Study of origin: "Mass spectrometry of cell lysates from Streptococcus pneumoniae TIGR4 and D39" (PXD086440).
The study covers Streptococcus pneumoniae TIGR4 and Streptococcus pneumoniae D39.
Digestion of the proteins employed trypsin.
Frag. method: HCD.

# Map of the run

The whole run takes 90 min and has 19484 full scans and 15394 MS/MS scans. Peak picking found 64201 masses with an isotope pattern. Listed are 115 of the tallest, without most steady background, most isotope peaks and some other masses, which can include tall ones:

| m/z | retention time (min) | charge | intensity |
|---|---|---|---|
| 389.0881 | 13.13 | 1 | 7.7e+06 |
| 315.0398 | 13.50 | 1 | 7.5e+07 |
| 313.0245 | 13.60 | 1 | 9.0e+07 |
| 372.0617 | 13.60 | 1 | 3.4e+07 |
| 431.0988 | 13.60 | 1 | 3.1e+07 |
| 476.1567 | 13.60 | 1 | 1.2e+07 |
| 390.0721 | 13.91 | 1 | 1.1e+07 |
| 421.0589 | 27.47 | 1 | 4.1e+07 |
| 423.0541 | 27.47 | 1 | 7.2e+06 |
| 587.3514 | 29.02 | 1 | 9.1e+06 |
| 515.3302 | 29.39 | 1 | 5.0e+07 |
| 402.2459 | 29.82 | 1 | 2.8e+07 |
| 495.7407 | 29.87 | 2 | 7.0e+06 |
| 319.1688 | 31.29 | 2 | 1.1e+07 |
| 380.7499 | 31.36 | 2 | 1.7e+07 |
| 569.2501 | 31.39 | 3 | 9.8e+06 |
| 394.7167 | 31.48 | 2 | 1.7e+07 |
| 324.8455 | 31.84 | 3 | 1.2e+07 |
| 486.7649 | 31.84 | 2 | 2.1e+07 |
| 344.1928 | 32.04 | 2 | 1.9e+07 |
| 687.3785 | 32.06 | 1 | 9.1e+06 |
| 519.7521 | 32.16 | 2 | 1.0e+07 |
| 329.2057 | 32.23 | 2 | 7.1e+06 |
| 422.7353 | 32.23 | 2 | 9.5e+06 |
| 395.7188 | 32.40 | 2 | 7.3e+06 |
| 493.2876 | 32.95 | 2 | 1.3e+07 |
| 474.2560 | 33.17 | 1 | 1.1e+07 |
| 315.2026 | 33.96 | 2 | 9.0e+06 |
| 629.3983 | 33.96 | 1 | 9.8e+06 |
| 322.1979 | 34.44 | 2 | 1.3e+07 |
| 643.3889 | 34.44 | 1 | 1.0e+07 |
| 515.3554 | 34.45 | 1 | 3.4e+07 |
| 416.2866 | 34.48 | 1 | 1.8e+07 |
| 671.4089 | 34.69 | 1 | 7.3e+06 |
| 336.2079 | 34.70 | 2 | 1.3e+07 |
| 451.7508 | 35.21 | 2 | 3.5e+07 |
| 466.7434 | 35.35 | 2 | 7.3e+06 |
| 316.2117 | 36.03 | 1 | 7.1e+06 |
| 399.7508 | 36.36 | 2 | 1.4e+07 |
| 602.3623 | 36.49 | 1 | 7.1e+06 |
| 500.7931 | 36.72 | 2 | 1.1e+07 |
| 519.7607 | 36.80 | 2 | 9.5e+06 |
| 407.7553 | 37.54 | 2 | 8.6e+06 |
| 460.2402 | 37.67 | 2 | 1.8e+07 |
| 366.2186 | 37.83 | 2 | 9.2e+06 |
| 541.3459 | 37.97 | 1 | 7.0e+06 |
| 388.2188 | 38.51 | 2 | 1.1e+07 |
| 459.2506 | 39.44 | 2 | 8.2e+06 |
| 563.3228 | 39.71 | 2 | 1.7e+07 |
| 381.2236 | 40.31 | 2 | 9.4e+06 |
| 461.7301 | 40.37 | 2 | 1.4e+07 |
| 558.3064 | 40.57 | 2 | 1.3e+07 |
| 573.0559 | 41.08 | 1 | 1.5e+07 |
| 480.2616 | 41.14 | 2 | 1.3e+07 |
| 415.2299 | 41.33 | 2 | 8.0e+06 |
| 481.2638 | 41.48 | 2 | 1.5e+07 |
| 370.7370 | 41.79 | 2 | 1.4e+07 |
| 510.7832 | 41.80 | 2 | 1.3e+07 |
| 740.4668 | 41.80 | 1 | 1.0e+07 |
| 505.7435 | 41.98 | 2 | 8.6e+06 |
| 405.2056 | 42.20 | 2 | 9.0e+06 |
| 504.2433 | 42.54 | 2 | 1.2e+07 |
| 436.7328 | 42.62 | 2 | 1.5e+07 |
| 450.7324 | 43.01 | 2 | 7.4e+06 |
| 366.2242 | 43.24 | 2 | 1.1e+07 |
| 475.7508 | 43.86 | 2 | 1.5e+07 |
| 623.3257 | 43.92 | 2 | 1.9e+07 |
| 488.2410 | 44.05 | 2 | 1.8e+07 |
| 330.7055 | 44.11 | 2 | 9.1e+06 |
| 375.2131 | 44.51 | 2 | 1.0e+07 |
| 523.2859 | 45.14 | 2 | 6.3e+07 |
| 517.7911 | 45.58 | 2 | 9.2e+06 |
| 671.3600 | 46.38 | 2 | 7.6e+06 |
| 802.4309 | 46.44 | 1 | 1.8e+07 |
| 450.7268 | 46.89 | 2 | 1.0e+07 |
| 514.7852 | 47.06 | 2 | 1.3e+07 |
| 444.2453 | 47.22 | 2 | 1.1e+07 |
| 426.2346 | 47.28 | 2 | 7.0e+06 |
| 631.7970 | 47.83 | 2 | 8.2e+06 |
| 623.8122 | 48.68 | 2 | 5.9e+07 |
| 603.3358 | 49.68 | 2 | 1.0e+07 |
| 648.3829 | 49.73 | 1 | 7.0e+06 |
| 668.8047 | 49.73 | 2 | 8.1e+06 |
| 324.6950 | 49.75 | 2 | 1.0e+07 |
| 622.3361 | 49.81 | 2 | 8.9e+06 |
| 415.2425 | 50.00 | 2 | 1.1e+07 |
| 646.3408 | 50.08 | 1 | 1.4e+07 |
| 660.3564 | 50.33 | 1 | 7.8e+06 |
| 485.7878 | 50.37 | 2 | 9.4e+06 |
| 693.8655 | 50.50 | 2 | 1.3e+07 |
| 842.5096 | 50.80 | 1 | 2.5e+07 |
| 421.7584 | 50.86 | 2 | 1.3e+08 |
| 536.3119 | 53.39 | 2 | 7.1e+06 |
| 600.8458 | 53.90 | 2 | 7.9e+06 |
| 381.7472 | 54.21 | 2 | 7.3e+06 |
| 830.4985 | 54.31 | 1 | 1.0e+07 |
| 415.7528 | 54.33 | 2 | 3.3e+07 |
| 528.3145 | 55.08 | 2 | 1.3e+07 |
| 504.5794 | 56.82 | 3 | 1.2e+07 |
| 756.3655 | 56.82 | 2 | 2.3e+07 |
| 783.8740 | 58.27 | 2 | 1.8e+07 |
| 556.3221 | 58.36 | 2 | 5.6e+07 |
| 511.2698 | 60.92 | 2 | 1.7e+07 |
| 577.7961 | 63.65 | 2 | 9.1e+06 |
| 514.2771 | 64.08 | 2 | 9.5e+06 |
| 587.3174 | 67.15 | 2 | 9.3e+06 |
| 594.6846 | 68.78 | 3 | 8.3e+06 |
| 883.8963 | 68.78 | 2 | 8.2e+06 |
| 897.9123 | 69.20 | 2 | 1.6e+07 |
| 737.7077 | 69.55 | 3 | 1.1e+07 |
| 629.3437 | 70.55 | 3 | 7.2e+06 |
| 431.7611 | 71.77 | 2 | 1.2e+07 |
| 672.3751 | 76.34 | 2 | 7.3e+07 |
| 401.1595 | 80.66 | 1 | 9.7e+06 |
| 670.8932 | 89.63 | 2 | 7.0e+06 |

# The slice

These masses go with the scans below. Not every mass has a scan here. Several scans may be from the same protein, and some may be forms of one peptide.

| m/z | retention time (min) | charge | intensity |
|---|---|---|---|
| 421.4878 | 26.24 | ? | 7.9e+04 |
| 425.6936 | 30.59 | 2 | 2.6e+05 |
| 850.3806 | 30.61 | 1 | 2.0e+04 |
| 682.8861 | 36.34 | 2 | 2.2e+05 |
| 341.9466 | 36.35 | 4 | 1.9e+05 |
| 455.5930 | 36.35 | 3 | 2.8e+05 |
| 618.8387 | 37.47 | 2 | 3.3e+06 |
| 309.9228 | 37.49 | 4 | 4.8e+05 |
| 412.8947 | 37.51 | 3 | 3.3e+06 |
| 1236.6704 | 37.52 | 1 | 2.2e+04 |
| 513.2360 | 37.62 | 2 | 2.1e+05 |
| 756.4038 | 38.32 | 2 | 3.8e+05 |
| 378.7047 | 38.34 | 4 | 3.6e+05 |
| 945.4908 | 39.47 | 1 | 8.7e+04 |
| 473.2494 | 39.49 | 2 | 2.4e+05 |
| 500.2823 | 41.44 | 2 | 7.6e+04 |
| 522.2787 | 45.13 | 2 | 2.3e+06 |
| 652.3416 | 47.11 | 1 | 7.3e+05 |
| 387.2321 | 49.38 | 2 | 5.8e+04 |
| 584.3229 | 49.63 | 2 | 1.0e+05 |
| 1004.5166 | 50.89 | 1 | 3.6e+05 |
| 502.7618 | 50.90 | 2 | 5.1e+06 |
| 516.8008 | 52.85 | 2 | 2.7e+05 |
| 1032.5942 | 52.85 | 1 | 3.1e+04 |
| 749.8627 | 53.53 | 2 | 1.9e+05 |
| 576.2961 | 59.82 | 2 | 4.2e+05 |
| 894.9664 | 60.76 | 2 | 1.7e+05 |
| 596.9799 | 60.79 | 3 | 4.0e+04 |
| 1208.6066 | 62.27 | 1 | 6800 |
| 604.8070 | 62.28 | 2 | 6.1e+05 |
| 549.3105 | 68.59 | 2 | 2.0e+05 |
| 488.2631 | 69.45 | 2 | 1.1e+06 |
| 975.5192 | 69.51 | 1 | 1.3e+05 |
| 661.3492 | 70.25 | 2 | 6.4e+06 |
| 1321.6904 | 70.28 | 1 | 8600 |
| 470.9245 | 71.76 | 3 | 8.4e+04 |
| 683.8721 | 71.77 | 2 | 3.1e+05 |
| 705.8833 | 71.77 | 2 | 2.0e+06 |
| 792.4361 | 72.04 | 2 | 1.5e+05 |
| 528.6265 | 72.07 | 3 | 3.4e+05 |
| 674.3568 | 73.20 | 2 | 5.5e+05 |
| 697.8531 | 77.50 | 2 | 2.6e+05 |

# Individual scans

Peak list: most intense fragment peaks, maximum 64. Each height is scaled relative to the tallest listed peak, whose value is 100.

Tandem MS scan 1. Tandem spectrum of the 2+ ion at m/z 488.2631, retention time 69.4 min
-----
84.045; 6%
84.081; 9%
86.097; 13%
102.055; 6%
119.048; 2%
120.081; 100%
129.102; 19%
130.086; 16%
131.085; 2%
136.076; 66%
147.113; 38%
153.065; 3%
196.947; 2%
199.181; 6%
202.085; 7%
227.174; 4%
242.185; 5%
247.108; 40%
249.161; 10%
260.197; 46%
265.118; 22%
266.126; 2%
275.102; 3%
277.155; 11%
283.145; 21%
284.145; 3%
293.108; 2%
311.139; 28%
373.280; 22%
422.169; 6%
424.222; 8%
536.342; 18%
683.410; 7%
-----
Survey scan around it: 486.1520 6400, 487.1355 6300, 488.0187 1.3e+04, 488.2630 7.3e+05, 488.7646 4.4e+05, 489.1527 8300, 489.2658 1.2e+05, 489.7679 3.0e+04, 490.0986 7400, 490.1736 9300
Annotation: y1 = 147.113 | y2 = 260.197 | y3 = 373.280 | y4 = 536.342 | y5 = 683.410 | b2 = 293.108 | y1-18 = 129.102 | y1-17 = 130.086 | y2-18 = 242.185 | b2-18 = 275.102 | b3-18 = 422.169 | a1 = 102.055 | a2 = 265.118 | int IL-28 = 199.181 | int IL = 227.174 | int YI-28 = 249.161 | int YI = 277.155 | int YF-28 = 283.145 | int YF = 311.139 | int FYI = 424.222 | immonium E-18 = 84.045 | immonium K-17 = 84.081 | immonium L/I = 86.097 | immonium F = 120.081 | immonium Y = 136.076
Call: EYFYILK
Probability correct: 0.99
From: Capsular polysaccharide biosynthesis protein Cps4E (cps4E, A0A0H2UNI5)

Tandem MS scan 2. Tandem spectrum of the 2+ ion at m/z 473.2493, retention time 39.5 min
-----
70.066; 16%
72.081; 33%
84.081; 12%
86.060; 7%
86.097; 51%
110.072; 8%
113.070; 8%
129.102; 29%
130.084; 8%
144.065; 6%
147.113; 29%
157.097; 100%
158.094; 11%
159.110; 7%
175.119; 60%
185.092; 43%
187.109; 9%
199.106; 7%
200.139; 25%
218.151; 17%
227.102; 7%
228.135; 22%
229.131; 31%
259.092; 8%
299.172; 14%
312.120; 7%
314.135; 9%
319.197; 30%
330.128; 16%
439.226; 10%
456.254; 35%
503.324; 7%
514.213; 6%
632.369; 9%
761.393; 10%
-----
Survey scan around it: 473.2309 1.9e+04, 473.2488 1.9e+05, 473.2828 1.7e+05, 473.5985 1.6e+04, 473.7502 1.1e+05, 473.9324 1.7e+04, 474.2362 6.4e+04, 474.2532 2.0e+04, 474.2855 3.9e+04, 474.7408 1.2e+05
Annotation: y1 = 147.113 | y2 = 218.151 | y3 = 319.197 | y5 = 503.324 | y6 = 632.369 | y7 = 761.393 | b2 = 185.092 | b3 = 314.135 | b5 = 514.213 | y1-18 = 129.102 | y1-17 = 130.084 | y2-18 = 200.139 | a1 = 86.060 | a2 = 157.097 | int EE = 259.092 | int AEE-18 = 312.120 | int AEE = 330.128 | immonium K-17 = 84.081 | immonium L/I = 86.097
Call: [Delta:H(2)C(2)]-SAEEAITAK
Probability correct: 0.85
From: Large ribosomal subunit protein uL15 (rplO, Q04ML7)

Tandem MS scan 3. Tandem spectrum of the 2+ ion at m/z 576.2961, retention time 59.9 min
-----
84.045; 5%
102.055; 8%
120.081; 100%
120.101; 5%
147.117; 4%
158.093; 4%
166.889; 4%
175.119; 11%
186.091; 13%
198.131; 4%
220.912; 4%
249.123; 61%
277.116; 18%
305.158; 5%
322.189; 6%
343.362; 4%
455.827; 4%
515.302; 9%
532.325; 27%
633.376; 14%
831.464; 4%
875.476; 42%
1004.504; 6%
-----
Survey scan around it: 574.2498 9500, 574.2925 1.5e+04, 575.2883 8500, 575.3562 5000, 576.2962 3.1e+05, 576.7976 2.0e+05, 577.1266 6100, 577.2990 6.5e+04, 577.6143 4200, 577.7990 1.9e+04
Annotation: y1 = 175.119 | y2 = 322.189 | y4 = 532.325 | y5 = 633.376 | y8 = 875.476 | y9 = 1004.504 | b2 = 277.116 | y1-17 = 158.093 | y2-17 = 305.158 | y4-17 = 515.302 | a2 = 249.123 | immonium E-18 = 84.045 | immonium E = 102.055 | immonium F = 120.081
Call: FEGGQTPLFR
Probability correct: 0.99
From: Large ribosomal subunit protein uL15 (rplO, Q04ML7)

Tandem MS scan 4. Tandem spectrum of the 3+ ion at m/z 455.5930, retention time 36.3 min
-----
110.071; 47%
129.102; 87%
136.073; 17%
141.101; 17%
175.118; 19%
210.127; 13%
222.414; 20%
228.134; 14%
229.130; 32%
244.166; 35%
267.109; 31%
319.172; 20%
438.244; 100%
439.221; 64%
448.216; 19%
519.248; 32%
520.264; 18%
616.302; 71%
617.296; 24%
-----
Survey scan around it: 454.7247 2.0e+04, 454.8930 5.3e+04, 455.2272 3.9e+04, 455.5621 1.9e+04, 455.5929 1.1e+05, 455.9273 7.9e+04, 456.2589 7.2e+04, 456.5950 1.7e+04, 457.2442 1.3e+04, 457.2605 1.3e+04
Annotation: y1 = 175.118 | y3 = 319.172 | y4 = 448.216 | y5 = 519.248 | y6 = 616.302 | immonium H = 110.071
Call: KLHELKPAEGSR
Probability correct: 0.90
From: Large ribosomal subunit protein uL15 (rplO, Q04ML7)

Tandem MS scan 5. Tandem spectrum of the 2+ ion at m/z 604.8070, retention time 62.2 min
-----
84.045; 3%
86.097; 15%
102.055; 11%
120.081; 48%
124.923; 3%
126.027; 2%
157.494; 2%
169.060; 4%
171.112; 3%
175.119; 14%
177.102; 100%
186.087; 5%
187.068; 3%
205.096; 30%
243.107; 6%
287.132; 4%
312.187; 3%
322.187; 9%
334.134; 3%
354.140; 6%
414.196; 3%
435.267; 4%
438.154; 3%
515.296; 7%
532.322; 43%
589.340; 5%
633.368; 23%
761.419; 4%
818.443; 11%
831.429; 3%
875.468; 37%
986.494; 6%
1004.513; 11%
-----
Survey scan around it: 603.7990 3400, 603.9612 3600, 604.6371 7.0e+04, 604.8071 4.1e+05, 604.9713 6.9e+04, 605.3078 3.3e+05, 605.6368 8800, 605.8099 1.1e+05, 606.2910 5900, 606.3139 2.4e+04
Relative to scan 3, the neutral mass is about 57.02 Da heavier. Recurring here: scan 3's y1, y2, y4, y5, y8 and y9. Shifted by that mass: that scan's b2 to 334.134 (b3 here).
Annotation: y1 = 175.119 | y2 = 322.187 | y3 = 435.267 | y4 = 532.322 | y5 = 633.368 | y6 = 761.419 | y7 = 818.443 | y8 = 875.468 | y9 = 1004.513 | b2 = 205.096 | b3 = 334.134 | y4-17 = 515.296 | y9-18 = 986.494 | a2 = 177.102 | int GQ = 186.087 | int GGQ = 243.107 | int GQT = 287.132 | immonium E-18 = 84.045 | immonium L/I = 86.097 | immonium E = 102.055 | immonium F = 120.081
Call: GFEGGQTPLFR
Probability correct: 0.99
From: Large ribosomal subunit protein uL15 (rplO, Q04ML7)

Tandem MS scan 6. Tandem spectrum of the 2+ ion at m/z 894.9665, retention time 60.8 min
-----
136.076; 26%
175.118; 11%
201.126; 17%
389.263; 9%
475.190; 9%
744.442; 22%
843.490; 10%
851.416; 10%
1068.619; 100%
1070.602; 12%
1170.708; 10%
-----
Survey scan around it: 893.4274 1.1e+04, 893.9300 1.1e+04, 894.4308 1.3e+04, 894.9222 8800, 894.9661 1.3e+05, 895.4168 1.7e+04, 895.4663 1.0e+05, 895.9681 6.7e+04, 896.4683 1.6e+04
Annotation: y1 = 175.118 | y6 = 744.442 | y7 = 843.490 | y9 = 1068.619 | a2 = 201.126 | immonium Y = 136.076
Call: EVYNNTPQVNQITLR
Probability correct: 0.90
From: Cmp-binding-factor 1 (cbf1, A0A0H2ZNW3)

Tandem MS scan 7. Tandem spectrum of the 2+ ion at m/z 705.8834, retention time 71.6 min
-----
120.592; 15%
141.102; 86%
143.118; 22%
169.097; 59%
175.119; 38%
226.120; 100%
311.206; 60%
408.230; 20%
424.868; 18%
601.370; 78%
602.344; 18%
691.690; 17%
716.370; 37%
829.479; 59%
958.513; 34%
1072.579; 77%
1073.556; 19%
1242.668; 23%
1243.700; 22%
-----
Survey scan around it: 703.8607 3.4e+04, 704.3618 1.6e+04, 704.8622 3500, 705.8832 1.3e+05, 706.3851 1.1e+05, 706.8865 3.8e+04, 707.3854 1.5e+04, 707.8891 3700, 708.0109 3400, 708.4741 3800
Annotation: y1 = 175.119 | y5 = 601.370 | y7 = 829.479 | y8 = 958.513 | y9 = 1072.579 | y11 = 1242.668 | b2 = 169.097 | b3 = 226.120 | a2 = 141.102
Call: PAGINELDLIAER
Probability correct: 0.99
From: Capsular polysaccharide biosynthesis protein Cps4E (cps4E, A0A0H2UNI5)

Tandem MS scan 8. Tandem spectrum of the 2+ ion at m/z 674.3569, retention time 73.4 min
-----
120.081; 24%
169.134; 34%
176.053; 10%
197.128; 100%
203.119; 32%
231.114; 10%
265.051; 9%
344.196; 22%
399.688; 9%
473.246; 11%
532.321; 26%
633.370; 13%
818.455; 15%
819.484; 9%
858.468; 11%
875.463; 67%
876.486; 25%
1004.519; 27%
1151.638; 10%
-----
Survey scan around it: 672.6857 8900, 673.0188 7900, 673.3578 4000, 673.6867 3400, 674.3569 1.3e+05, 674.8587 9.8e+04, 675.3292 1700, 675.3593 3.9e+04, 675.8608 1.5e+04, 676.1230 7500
Relative to scan 5, this peptide measures about 139.10 Da heavier. Shared peaks include scan 5's y4, y5, y7, y8 and y9. Shifted by that mass: scan 5's b2 to 344.196 (b3 here), b3 to 473.246 (b4 here).
Annotation: y4 = 532.321 | y5 = 633.370 | y7 = 818.455 | y8 = 875.463 | y9 = 1004.519 | b2 = 197.128 | b3 = 344.196 | b4 = 473.246 | a2 = 169.134 | immonium F = 120.081
Call: [Delta:H(2)C(2)]-LGFEGGQTPLFR
Probability correct: 0.85
From: Large ribosomal subunit protein uL15 (rplO, Q04ML7)

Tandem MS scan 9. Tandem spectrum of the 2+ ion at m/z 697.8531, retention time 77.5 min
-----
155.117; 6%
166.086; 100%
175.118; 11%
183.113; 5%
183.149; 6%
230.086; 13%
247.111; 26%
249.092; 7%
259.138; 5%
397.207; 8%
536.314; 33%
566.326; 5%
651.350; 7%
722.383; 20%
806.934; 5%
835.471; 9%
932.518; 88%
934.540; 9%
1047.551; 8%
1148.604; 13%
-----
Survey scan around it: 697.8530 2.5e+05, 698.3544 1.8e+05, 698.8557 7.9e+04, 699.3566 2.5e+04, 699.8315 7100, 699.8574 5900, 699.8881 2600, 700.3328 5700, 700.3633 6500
Annotation: y1 = 175.118 | y4 = 536.314 | y5 = 651.350 | y6 = 722.383 | y7 = 835.471 | y8 = 932.518 | y9 = 1047.551 | y10 = 1148.604 | b2 = 247.111 | y2-17 = 259.138 | b2-64 = 183.113 | int M[Oxidation]T = 249.092 | int DPIA = 397.207
Call: VM[Oxidation]TDPIADFLTR
Probability correct: 0.99
From: Small ribosomal subunit protein uS8 (rpsH, Q04MM2)

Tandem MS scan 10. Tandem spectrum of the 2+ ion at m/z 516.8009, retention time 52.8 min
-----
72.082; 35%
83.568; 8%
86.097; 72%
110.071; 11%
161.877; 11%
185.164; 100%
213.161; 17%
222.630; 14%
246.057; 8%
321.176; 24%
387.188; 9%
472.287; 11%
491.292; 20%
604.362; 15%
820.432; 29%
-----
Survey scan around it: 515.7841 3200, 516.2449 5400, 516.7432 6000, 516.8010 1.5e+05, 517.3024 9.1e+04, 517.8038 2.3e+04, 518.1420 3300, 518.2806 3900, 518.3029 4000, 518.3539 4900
Annotation: y3 = 321.176 | y5 = 491.292 | y6 = 604.362 | y8 = 820.432 | b2 = 213.161 | a2 = 185.164 | int SEIG = 387.188 | immonium V = 72.082 | immonium L/I = 86.097
Call: VISEIGLSSK
Probability correct: 0.90
From: a variant or close relative of Acetyl-coenzyme A carboxylase carboxyl transferase subunit alpha (accA, Q04M48)

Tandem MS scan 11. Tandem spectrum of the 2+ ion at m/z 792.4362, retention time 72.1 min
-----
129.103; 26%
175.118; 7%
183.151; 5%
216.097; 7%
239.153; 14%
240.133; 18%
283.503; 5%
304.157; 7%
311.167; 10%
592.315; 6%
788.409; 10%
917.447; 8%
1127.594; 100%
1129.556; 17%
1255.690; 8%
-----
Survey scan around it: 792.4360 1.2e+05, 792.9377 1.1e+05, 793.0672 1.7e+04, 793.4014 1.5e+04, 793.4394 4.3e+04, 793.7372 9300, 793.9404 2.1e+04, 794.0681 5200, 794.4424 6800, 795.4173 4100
Annotation: y1 = 175.118 | y2 = 304.157 | y6 = 788.409 | y7 = 917.447 | y9 = 1127.594 | y10 = 1255.690 | b3-18 = 311.167 | int SQ = 216.097
Call: LSQKPLEELLEER
Probability correct: 0.99
From: Acetyl-coenzyme A carboxylase carboxyl transferase subunit alpha (accA, Q04M48)

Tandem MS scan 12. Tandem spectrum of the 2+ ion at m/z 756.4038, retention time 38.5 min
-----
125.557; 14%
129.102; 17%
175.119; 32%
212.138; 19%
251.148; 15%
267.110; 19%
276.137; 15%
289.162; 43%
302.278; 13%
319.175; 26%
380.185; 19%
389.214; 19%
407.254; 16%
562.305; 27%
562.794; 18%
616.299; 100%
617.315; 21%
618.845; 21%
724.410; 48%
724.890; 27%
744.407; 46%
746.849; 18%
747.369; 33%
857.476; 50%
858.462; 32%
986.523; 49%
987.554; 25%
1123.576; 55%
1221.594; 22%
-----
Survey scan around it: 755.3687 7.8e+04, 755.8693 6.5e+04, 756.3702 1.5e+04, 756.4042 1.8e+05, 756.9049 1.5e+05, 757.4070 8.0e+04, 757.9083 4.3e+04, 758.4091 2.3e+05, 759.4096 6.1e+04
Compared with scan 4, this peptide measures about 147.04 Da heavier. Shared peaks include that scan's y1, y3 and y6.
Annotation: y1 = 175.119 | y3 = 319.175 | y6 = 616.299 | y7 = 744.407 | y8 = 857.476 | y9 = 986.523 | y10 = 1123.576 | y10^2+ = 562.305 | y11^2+ = 618.845 | b2 = 276.137 | b3 = 389.214 | b2-64 = 212.138 | b11-17^2+ = 617.315 | int LH = 251.148 | int HE = 267.110
Call: M[Oxidation]KLHELKPAEGSR
Probability correct: 0.99
From: Large ribosomal subunit protein uL15 (rplO, Q04ML7)

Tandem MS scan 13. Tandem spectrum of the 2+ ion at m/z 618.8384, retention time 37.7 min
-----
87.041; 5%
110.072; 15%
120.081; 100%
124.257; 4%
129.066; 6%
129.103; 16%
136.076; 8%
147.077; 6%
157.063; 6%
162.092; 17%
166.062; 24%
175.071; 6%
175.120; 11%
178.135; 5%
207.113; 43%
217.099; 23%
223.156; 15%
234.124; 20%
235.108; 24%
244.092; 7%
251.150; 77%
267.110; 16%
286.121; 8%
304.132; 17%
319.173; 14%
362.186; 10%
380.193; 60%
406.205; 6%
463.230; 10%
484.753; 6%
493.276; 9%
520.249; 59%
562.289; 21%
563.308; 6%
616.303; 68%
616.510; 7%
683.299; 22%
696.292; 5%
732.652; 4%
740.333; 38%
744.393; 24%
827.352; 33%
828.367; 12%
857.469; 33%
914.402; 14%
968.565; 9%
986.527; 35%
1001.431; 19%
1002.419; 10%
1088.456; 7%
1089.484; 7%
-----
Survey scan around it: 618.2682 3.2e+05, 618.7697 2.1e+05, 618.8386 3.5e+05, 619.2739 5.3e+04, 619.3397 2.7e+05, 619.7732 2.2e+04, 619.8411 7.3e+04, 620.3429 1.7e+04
Relative to scan 4, the neutral mass is about 128.09 Da lighter. Shared peaks include that scan's y1, y3 and y6.
Annotation: y1 = 175.120 | y3 = 319.173 | y6 = 616.303 | y7 = 744.393 | y8 = 857.469 | y9 = 986.527 | y10^2+ = 562.289 | b2 = 251.150 | b3 = 380.193 | b4 = 493.276 | y9-18^2+ = 484.753 | b3-18 = 362.186 | a2 = 223.156 | immonium H = 110.072
Call: LHELKPAEGSR
Probability correct: 0.99
From: Large ribosomal subunit protein uL15 (rplO, Q04ML7)
Looks chimeric with: FSSSSGYGGGSSR [z=2] - b2 = 235.108 | y4 = 406.205 | y6 = 520.249 | y8 = 740.333 | y11 = 1001.431 | y12 = 1088.456

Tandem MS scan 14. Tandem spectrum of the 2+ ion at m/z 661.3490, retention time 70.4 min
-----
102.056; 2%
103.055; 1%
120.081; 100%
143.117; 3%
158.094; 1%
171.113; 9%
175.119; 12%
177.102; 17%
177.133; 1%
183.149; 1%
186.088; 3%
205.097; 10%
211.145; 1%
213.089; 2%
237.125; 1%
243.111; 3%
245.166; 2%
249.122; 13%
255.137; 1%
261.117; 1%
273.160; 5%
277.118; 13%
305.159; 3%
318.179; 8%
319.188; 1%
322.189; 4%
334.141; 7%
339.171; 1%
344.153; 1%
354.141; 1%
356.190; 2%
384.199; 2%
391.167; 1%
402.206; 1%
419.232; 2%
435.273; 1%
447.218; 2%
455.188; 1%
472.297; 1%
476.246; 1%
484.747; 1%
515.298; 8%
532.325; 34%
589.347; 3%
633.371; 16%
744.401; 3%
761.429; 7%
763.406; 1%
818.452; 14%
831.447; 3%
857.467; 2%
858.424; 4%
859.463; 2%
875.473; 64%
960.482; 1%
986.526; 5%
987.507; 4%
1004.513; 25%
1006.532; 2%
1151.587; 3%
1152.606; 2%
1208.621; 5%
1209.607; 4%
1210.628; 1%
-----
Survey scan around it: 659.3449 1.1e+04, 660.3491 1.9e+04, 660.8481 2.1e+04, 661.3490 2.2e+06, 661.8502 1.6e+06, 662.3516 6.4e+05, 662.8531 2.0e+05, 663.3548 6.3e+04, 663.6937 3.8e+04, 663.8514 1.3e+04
Relative to scan 8, this peptide measures about 26.02 Da lighter. The peaks in common include scan 8's y4, y5, y7, y8 and y9. Shifted by that mass: scan 8's b2 to 171.113, b3 to 318.179, b4 to 447.218.
Annotation: y1 = 175.119 | y2 = 322.189 | y3 = 435.273 | y4 = 532.325 | y5 = 633.371 | y6 = 761.429 | y7 = 818.452 | y8 = 875.473 | y9 = 1004.513 | y10 = 1151.587 | y11 = 1208.621 | b2 = 171.113 | b3 = 318.179 | b4 = 447.218 | y1-17 = 158.094 | y2-17 = 305.159 | y4-17 = 515.298 | y6-17 = 744.401 | y8-18 = 857.467 | a2 = 143.117 | a4 = 419.232 | int GF-28 = 177.102 | int PL-28 = 183.149 | int GQ = 186.088 | int GF = 205.097 | int PL = 211.145 | int FE-28 = 249.122 | int FE = 277.118 | int GFE = 334.141 | immonium E = 102.056 | immonium F = 120.081
Call: LGFEGGQTPLFR
Probability correct: 0.99
From: Large ribosomal subunit protein uL15 (rplO, Q04ML7)

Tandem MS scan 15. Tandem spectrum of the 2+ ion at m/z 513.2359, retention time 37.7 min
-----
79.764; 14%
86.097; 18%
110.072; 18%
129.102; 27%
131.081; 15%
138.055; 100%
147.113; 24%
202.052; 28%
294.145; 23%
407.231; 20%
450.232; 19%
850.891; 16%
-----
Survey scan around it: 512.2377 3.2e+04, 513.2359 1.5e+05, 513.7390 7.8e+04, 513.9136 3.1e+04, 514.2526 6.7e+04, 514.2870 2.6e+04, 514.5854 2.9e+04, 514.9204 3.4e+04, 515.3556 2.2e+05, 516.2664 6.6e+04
Annotation: y1 = 147.113 | y2 = 294.145 | y3 = 407.231 | y1-18 = 129.102 | immonium L/I = 86.097
Call: AM[Oxidation]EAAELM[Oxidation]K
Probability correct: 0.90
From: Acetyl-coenzyme A carboxylase carboxyl transferase subunit alpha (accA, Q04M48)

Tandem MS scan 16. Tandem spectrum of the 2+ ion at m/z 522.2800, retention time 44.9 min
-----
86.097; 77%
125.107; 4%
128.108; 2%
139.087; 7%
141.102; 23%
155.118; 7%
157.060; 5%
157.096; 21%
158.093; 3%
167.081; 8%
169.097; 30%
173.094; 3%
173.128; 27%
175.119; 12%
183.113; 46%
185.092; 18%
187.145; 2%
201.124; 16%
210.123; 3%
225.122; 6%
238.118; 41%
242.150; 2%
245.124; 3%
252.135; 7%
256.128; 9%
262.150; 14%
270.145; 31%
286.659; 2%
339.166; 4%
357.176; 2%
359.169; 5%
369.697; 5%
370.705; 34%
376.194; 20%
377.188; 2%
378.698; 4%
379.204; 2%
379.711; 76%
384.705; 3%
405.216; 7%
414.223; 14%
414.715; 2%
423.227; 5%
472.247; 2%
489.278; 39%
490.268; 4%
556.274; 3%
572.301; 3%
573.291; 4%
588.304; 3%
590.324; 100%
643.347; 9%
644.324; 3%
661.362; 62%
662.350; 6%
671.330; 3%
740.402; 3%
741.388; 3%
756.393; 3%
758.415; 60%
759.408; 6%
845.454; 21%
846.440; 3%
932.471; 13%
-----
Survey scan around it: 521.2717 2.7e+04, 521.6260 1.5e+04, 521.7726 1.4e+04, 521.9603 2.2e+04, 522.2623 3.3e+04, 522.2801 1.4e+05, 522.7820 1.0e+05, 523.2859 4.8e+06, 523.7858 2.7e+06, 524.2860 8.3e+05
Annotation: no ion series assigned
Call: no peptide assigned

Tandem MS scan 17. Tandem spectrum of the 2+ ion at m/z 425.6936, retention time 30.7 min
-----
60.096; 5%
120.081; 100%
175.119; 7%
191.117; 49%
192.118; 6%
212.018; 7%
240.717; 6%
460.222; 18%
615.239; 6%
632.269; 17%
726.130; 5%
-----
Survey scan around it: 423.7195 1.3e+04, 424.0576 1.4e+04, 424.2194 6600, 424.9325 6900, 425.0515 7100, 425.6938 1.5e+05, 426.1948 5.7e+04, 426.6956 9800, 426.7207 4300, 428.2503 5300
Annotation: y1 = 175.119 | y4 = 460.222 | y6 = 632.269 | y6-17 = 615.239 | a2 = 191.117 | immonium F = 120.081
Call: AFGDNGNR
Probability correct: 0.90
From: DUF4044 domain-containing protein (SPD_0963, A0A0H2ZN58)

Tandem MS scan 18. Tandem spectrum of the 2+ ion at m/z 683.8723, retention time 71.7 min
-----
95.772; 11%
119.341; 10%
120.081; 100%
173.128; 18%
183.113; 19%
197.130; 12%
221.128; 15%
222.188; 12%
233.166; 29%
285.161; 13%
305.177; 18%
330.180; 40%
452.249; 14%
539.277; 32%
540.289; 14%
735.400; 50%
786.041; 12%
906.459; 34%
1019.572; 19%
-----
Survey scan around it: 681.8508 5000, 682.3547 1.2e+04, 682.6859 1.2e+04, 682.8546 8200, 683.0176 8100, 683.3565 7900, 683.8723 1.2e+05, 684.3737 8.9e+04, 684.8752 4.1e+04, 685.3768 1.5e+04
Annotation: y3 = 305.177 | y4 = 452.249 | y5 = 539.277 | y7 = 735.400 | y9 = 906.459 | b2-18 = 183.113 | b3-18 = 330.180 | a2 = 173.128 | immonium F = 120.081
Call: VTFLGNPVSFTGK
Probability correct: 0.99
From: Thiol peroxidase (tpx, Q04JB8)

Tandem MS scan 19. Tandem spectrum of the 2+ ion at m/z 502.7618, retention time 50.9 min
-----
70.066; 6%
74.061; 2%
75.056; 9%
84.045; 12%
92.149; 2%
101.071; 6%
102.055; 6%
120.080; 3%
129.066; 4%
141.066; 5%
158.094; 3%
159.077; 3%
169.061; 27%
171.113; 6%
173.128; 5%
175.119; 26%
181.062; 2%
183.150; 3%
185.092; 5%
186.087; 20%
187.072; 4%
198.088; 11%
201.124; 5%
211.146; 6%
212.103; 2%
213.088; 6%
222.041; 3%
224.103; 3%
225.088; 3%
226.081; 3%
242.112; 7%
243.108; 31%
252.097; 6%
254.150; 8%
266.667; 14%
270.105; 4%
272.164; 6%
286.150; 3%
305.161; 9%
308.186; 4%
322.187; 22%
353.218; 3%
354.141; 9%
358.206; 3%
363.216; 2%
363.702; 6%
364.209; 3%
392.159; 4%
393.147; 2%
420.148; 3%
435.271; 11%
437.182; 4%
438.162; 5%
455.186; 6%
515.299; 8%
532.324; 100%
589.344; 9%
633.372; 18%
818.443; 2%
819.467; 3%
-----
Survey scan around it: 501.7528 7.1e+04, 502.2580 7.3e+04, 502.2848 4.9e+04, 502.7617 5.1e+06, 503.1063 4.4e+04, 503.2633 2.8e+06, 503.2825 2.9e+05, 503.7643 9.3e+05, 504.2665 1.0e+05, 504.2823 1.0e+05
Against scan 3, this peptide measures about 147.07 Da lighter. Recurring here: scan 3's y1, y2, y4 and y5.
Annotation: y1 = 175.119 | y2 = 322.187 | y3 = 435.271 | y4 = 532.324 | y4^2+ = 266.667 | y5 = 633.372 | y7 = 818.443 | b2 = 187.072 | y1-17 = 158.094 | y2-17 = 305.161 | y4-17 = 515.299 | y5-18^2+ = 308.186 | b2-18 = 169.061 | b3-18 = 226.081 | b4-18 = 354.141 | b5-18 = 455.186 | a1 = 102.055 | a2 = 159.077 | int PL-28 = 183.150 | int GQ = 186.087 | int PL = 211.146 | int GGQ = 243.108 | immonium P = 70.066 | immonium T = 74.061 | immonium E-18 = 84.045 | immonium Q = 101.071 | immonium F = 120.080
Call: EGGQTPLFR
Probability correct: 0.99
From: Large ribosomal subunit protein uL15 (rplO, Q04ML7)

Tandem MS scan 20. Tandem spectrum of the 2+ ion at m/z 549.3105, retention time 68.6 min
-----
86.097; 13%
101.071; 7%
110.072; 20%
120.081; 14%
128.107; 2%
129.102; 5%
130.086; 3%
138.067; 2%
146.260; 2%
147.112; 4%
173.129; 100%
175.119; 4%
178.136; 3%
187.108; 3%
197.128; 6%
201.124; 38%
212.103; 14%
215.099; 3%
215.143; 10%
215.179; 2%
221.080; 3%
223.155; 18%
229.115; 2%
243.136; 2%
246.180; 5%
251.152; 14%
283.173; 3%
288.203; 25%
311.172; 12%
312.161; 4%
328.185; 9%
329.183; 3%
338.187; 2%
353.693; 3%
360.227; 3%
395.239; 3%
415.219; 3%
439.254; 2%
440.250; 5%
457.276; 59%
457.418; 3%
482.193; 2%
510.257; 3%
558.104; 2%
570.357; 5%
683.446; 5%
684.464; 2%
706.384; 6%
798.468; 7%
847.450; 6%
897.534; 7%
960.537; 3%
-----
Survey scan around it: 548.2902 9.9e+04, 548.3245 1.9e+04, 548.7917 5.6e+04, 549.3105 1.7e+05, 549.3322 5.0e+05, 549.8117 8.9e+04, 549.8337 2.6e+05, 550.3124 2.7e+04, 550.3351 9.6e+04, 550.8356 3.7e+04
Annotation: y1 = 175.119 | y2 = 288.203 | y8 = 960.537 | b2 = 251.152 | b3 = 338.187 | a2 = 223.155 | immonium L/I = 86.097 | immonium H = 110.072
Call: HLSLIMDIR
Probability correct: 0.95
From: Capsular polysaccharide biosynthesis protein Cps4E (cps4E, A0A0H2UNI5)
Looks chimeric with: TVVDLLPNVK [z=2] - y1 = 147.112 | b2 = 201.124 | y2 = 246.180 | y3 = 360.227 | b4 = 415.219 | y4 = 457.276 | y6 = 683.446 | y7 = 798.468

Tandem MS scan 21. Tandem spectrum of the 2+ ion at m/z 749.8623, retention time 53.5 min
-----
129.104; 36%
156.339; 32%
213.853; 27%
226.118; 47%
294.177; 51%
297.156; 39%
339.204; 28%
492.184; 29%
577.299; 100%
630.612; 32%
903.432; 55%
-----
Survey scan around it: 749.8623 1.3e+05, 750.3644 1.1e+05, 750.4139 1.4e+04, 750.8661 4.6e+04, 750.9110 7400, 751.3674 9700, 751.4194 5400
Annotation: y2 = 294.177 | y5 = 577.299 | y8 = 903.432 | b3 = 339.204 | y1-18 = 129.104 | int PQ = 226.118 | int PQA = 297.156
Call: LPQAGEPNDPADFK
Probability correct: 0.90
From: Cmp-binding-factor 1 (cbf1, A0A0H2ZNW3)

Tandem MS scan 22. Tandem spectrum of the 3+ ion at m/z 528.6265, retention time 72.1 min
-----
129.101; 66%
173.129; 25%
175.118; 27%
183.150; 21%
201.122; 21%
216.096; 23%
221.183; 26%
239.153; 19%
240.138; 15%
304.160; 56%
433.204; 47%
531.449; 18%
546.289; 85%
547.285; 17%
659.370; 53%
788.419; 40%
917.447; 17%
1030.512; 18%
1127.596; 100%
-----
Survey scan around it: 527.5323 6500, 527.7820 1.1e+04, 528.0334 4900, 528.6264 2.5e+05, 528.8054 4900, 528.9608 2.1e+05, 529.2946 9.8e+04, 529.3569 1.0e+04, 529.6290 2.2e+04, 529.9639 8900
Same neutral mass as scan 11, at another charge and at about the same time. The peaks in common include scan 11's y1, y2, y6, y7 and y9.
Annotation: y1 = 175.118 | y2 = 304.160 | y3 = 433.204 | y4 = 546.289 | y5 = 659.370 | y6 = 788.419 | y7 = 917.447 | y9 = 1127.596 | b2 = 201.122 | a2 = 173.129 | int SQ = 216.096
Call: LSQKPLEELLEER
Probability correct: 0.99
From: Acetyl-coenzyme A carboxylase carboxyl transferase subunit alpha (accA, Q04M48)

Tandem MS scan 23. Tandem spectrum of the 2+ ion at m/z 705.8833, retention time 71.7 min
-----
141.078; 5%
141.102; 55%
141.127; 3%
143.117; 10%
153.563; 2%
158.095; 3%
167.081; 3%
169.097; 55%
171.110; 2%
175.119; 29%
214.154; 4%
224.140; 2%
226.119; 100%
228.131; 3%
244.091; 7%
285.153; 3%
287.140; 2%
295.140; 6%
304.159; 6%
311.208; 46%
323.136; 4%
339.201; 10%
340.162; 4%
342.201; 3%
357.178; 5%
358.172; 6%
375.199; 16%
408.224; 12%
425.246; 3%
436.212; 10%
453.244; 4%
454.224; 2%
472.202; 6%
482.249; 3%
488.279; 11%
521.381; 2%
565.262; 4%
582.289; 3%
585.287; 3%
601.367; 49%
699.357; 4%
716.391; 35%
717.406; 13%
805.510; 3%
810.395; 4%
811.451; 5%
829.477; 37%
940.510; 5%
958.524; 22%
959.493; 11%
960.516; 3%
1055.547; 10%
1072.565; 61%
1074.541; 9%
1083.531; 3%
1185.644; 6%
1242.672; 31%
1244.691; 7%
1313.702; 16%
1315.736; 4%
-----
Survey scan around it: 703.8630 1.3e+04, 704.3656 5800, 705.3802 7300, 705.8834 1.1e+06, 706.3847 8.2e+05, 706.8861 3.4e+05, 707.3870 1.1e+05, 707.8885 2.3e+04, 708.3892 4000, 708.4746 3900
Same precursor as scan 7 and at about the same time. Shared peaks include scan 7's b2, b3, y1, y5, y7, y8, y9 and y11.
Annotation: y1 = 175.119 | y2 = 304.159 | y3 = 375.199 | y4 = 488.279 | y5 = 601.367 | y6 = 716.391 | y7 = 829.477 | y8 = 958.524 | y9 = 1072.565 | y10 = 1185.644 | y11 = 1242.672 | y12 = 1313.702 | b2 = 169.097 | b3 = 226.119 | b4 = 339.201 | b5 = 453.244 | b6 = 582.289 | b8 = 810.395 | y1-17 = 158.095 | y2-17 = 287.140 | y3-17 = 358.172 | y6-17 = 699.357 | y8-18 = 940.510 | y9-17 = 1055.547 | b5-17 = 436.212 | b6-17 = 565.262 | a2 = 141.102 | a4 = 311.208 | int NE = 244.091 | int GIN = 285.153 | int LDL = 342.201 | int INE = 357.178 | int NELD = 472.202
Call: PAGINELDLIAER
Probability correct: 0.99
From: Capsular polysaccharide biosynthesis protein Cps4E (cps4E, A0A0H2UNI5)

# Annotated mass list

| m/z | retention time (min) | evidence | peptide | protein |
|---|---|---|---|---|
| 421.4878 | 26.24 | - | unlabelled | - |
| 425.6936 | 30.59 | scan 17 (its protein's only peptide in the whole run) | AFGDNGNR | DUF4044 domain-containing protein (A0A0H2ZN58) (rests on one peptide) |
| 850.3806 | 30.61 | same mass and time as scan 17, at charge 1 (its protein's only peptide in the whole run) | AFGDNGNR | DUF4044 domain-containing protein (A0A0H2ZN58) (rests on one peptide) |
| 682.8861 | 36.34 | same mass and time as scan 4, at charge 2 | KLHELKPAEGSR | rplO |
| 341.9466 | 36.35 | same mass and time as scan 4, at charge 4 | KLHELKPAEGSR | rplO |
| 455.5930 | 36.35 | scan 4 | KLHELKPAEGSR | rplO |
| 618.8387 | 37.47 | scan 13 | LHELKPAEGSR | rplO |
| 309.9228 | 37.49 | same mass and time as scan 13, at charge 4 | LHELKPAEGSR | rplO |
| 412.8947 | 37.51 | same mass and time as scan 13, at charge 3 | LHELKPAEGSR | rplO |
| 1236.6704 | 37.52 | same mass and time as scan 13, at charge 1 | LHELKPAEGSR | rplO |
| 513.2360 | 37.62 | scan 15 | AM[Oxidation]EAAELM[Oxidation]K | accA |
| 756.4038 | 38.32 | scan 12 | M[Oxidation]KLHELKPAEGSR | rplO |
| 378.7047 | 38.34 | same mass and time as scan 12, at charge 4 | M[Oxidation]KLHELKPAEGSR | rplO |
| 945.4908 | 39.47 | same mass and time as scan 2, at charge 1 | [Delta:H(2)C(2)]-SAEEAITAK | rplO |
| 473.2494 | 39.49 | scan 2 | [Delta:H(2)C(2)]-SAEEAITAK | rplO |
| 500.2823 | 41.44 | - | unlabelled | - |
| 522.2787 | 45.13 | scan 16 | unlabelled | - |
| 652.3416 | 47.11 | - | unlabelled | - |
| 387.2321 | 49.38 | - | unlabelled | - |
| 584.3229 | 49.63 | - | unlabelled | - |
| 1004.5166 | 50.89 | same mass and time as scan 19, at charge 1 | EGGQTPLFR | rplO |
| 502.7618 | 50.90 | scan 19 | EGGQTPLFR | rplO |
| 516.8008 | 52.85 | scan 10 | VISEIGLSSK | a variant or close relative of accA |
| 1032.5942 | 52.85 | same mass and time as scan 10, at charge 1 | VISEIGLSSK | a variant or close relative of accA |
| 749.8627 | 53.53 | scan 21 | LPQAGEPNDPADFK | cbf1 |
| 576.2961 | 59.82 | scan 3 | FEGGQTPLFR | rplO |
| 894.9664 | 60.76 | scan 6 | EVYNNTPQVNQITLR | cbf1 |
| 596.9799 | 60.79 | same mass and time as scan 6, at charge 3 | EVYNNTPQVNQITLR | cbf1 |
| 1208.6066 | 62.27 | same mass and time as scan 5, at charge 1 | GFEGGQTPLFR | rplO |
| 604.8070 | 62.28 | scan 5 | GFEGGQTPLFR | rplO |
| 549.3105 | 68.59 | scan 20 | HLSLIMDIR | cps4E |
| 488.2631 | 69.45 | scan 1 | EYFYILK | cps4E |
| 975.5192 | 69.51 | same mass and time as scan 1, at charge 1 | EYFYILK | cps4E |
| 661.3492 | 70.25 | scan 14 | LGFEGGQTPLFR | rplO |
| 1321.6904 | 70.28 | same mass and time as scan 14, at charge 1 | LGFEGGQTPLFR | rplO |
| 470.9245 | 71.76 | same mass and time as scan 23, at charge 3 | PAGINELDLIAER | cps4E |
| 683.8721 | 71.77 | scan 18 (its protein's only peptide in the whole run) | VTFLGNPVSFTGK | tpx (rests on one peptide) |
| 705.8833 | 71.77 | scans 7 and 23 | PAGINELDLIAER | cps4E |
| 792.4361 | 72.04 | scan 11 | LSQKPLEELLEER | accA |
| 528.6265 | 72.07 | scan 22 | LSQKPLEELLEER | accA |
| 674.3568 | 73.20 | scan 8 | [Delta:H(2)C(2)]-LGFEGGQTPLFR | rplO |
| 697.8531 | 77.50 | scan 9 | VM[Oxidation]TDPIADFLTR | rpsH |

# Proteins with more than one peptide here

- Scans 1, 7, 20 and 23: 3 peptides of Capsular polysaccharide biosynthesis protein Cps4E (cps4E, A0A0H2UNI5). These scans cover residues 65-71, 128-140 and 179-187 of its 211 residues.
- Scans 2, 3, 4, 5, 8, 12, 13, 14 and 19: 8 peptides of Large ribosomal subunit protein uL15 (rplO, Q04ML7). These scans cover residues 1-13, 48-59 and 131-139 of its 146 residues.
- Scans 6 and 21: 2 peptides of Cmp-binding-factor 1 (cbf1, A0A0H2ZNW3). These scans cover residues 76-104 of its 317 residues.
- Scans 10, 11, 15 and 22: 3 peptides of Acetyl-coenzyme A carboxylase carboxyl transferase subunit alpha (accA, Q04M48) or of its close relatives.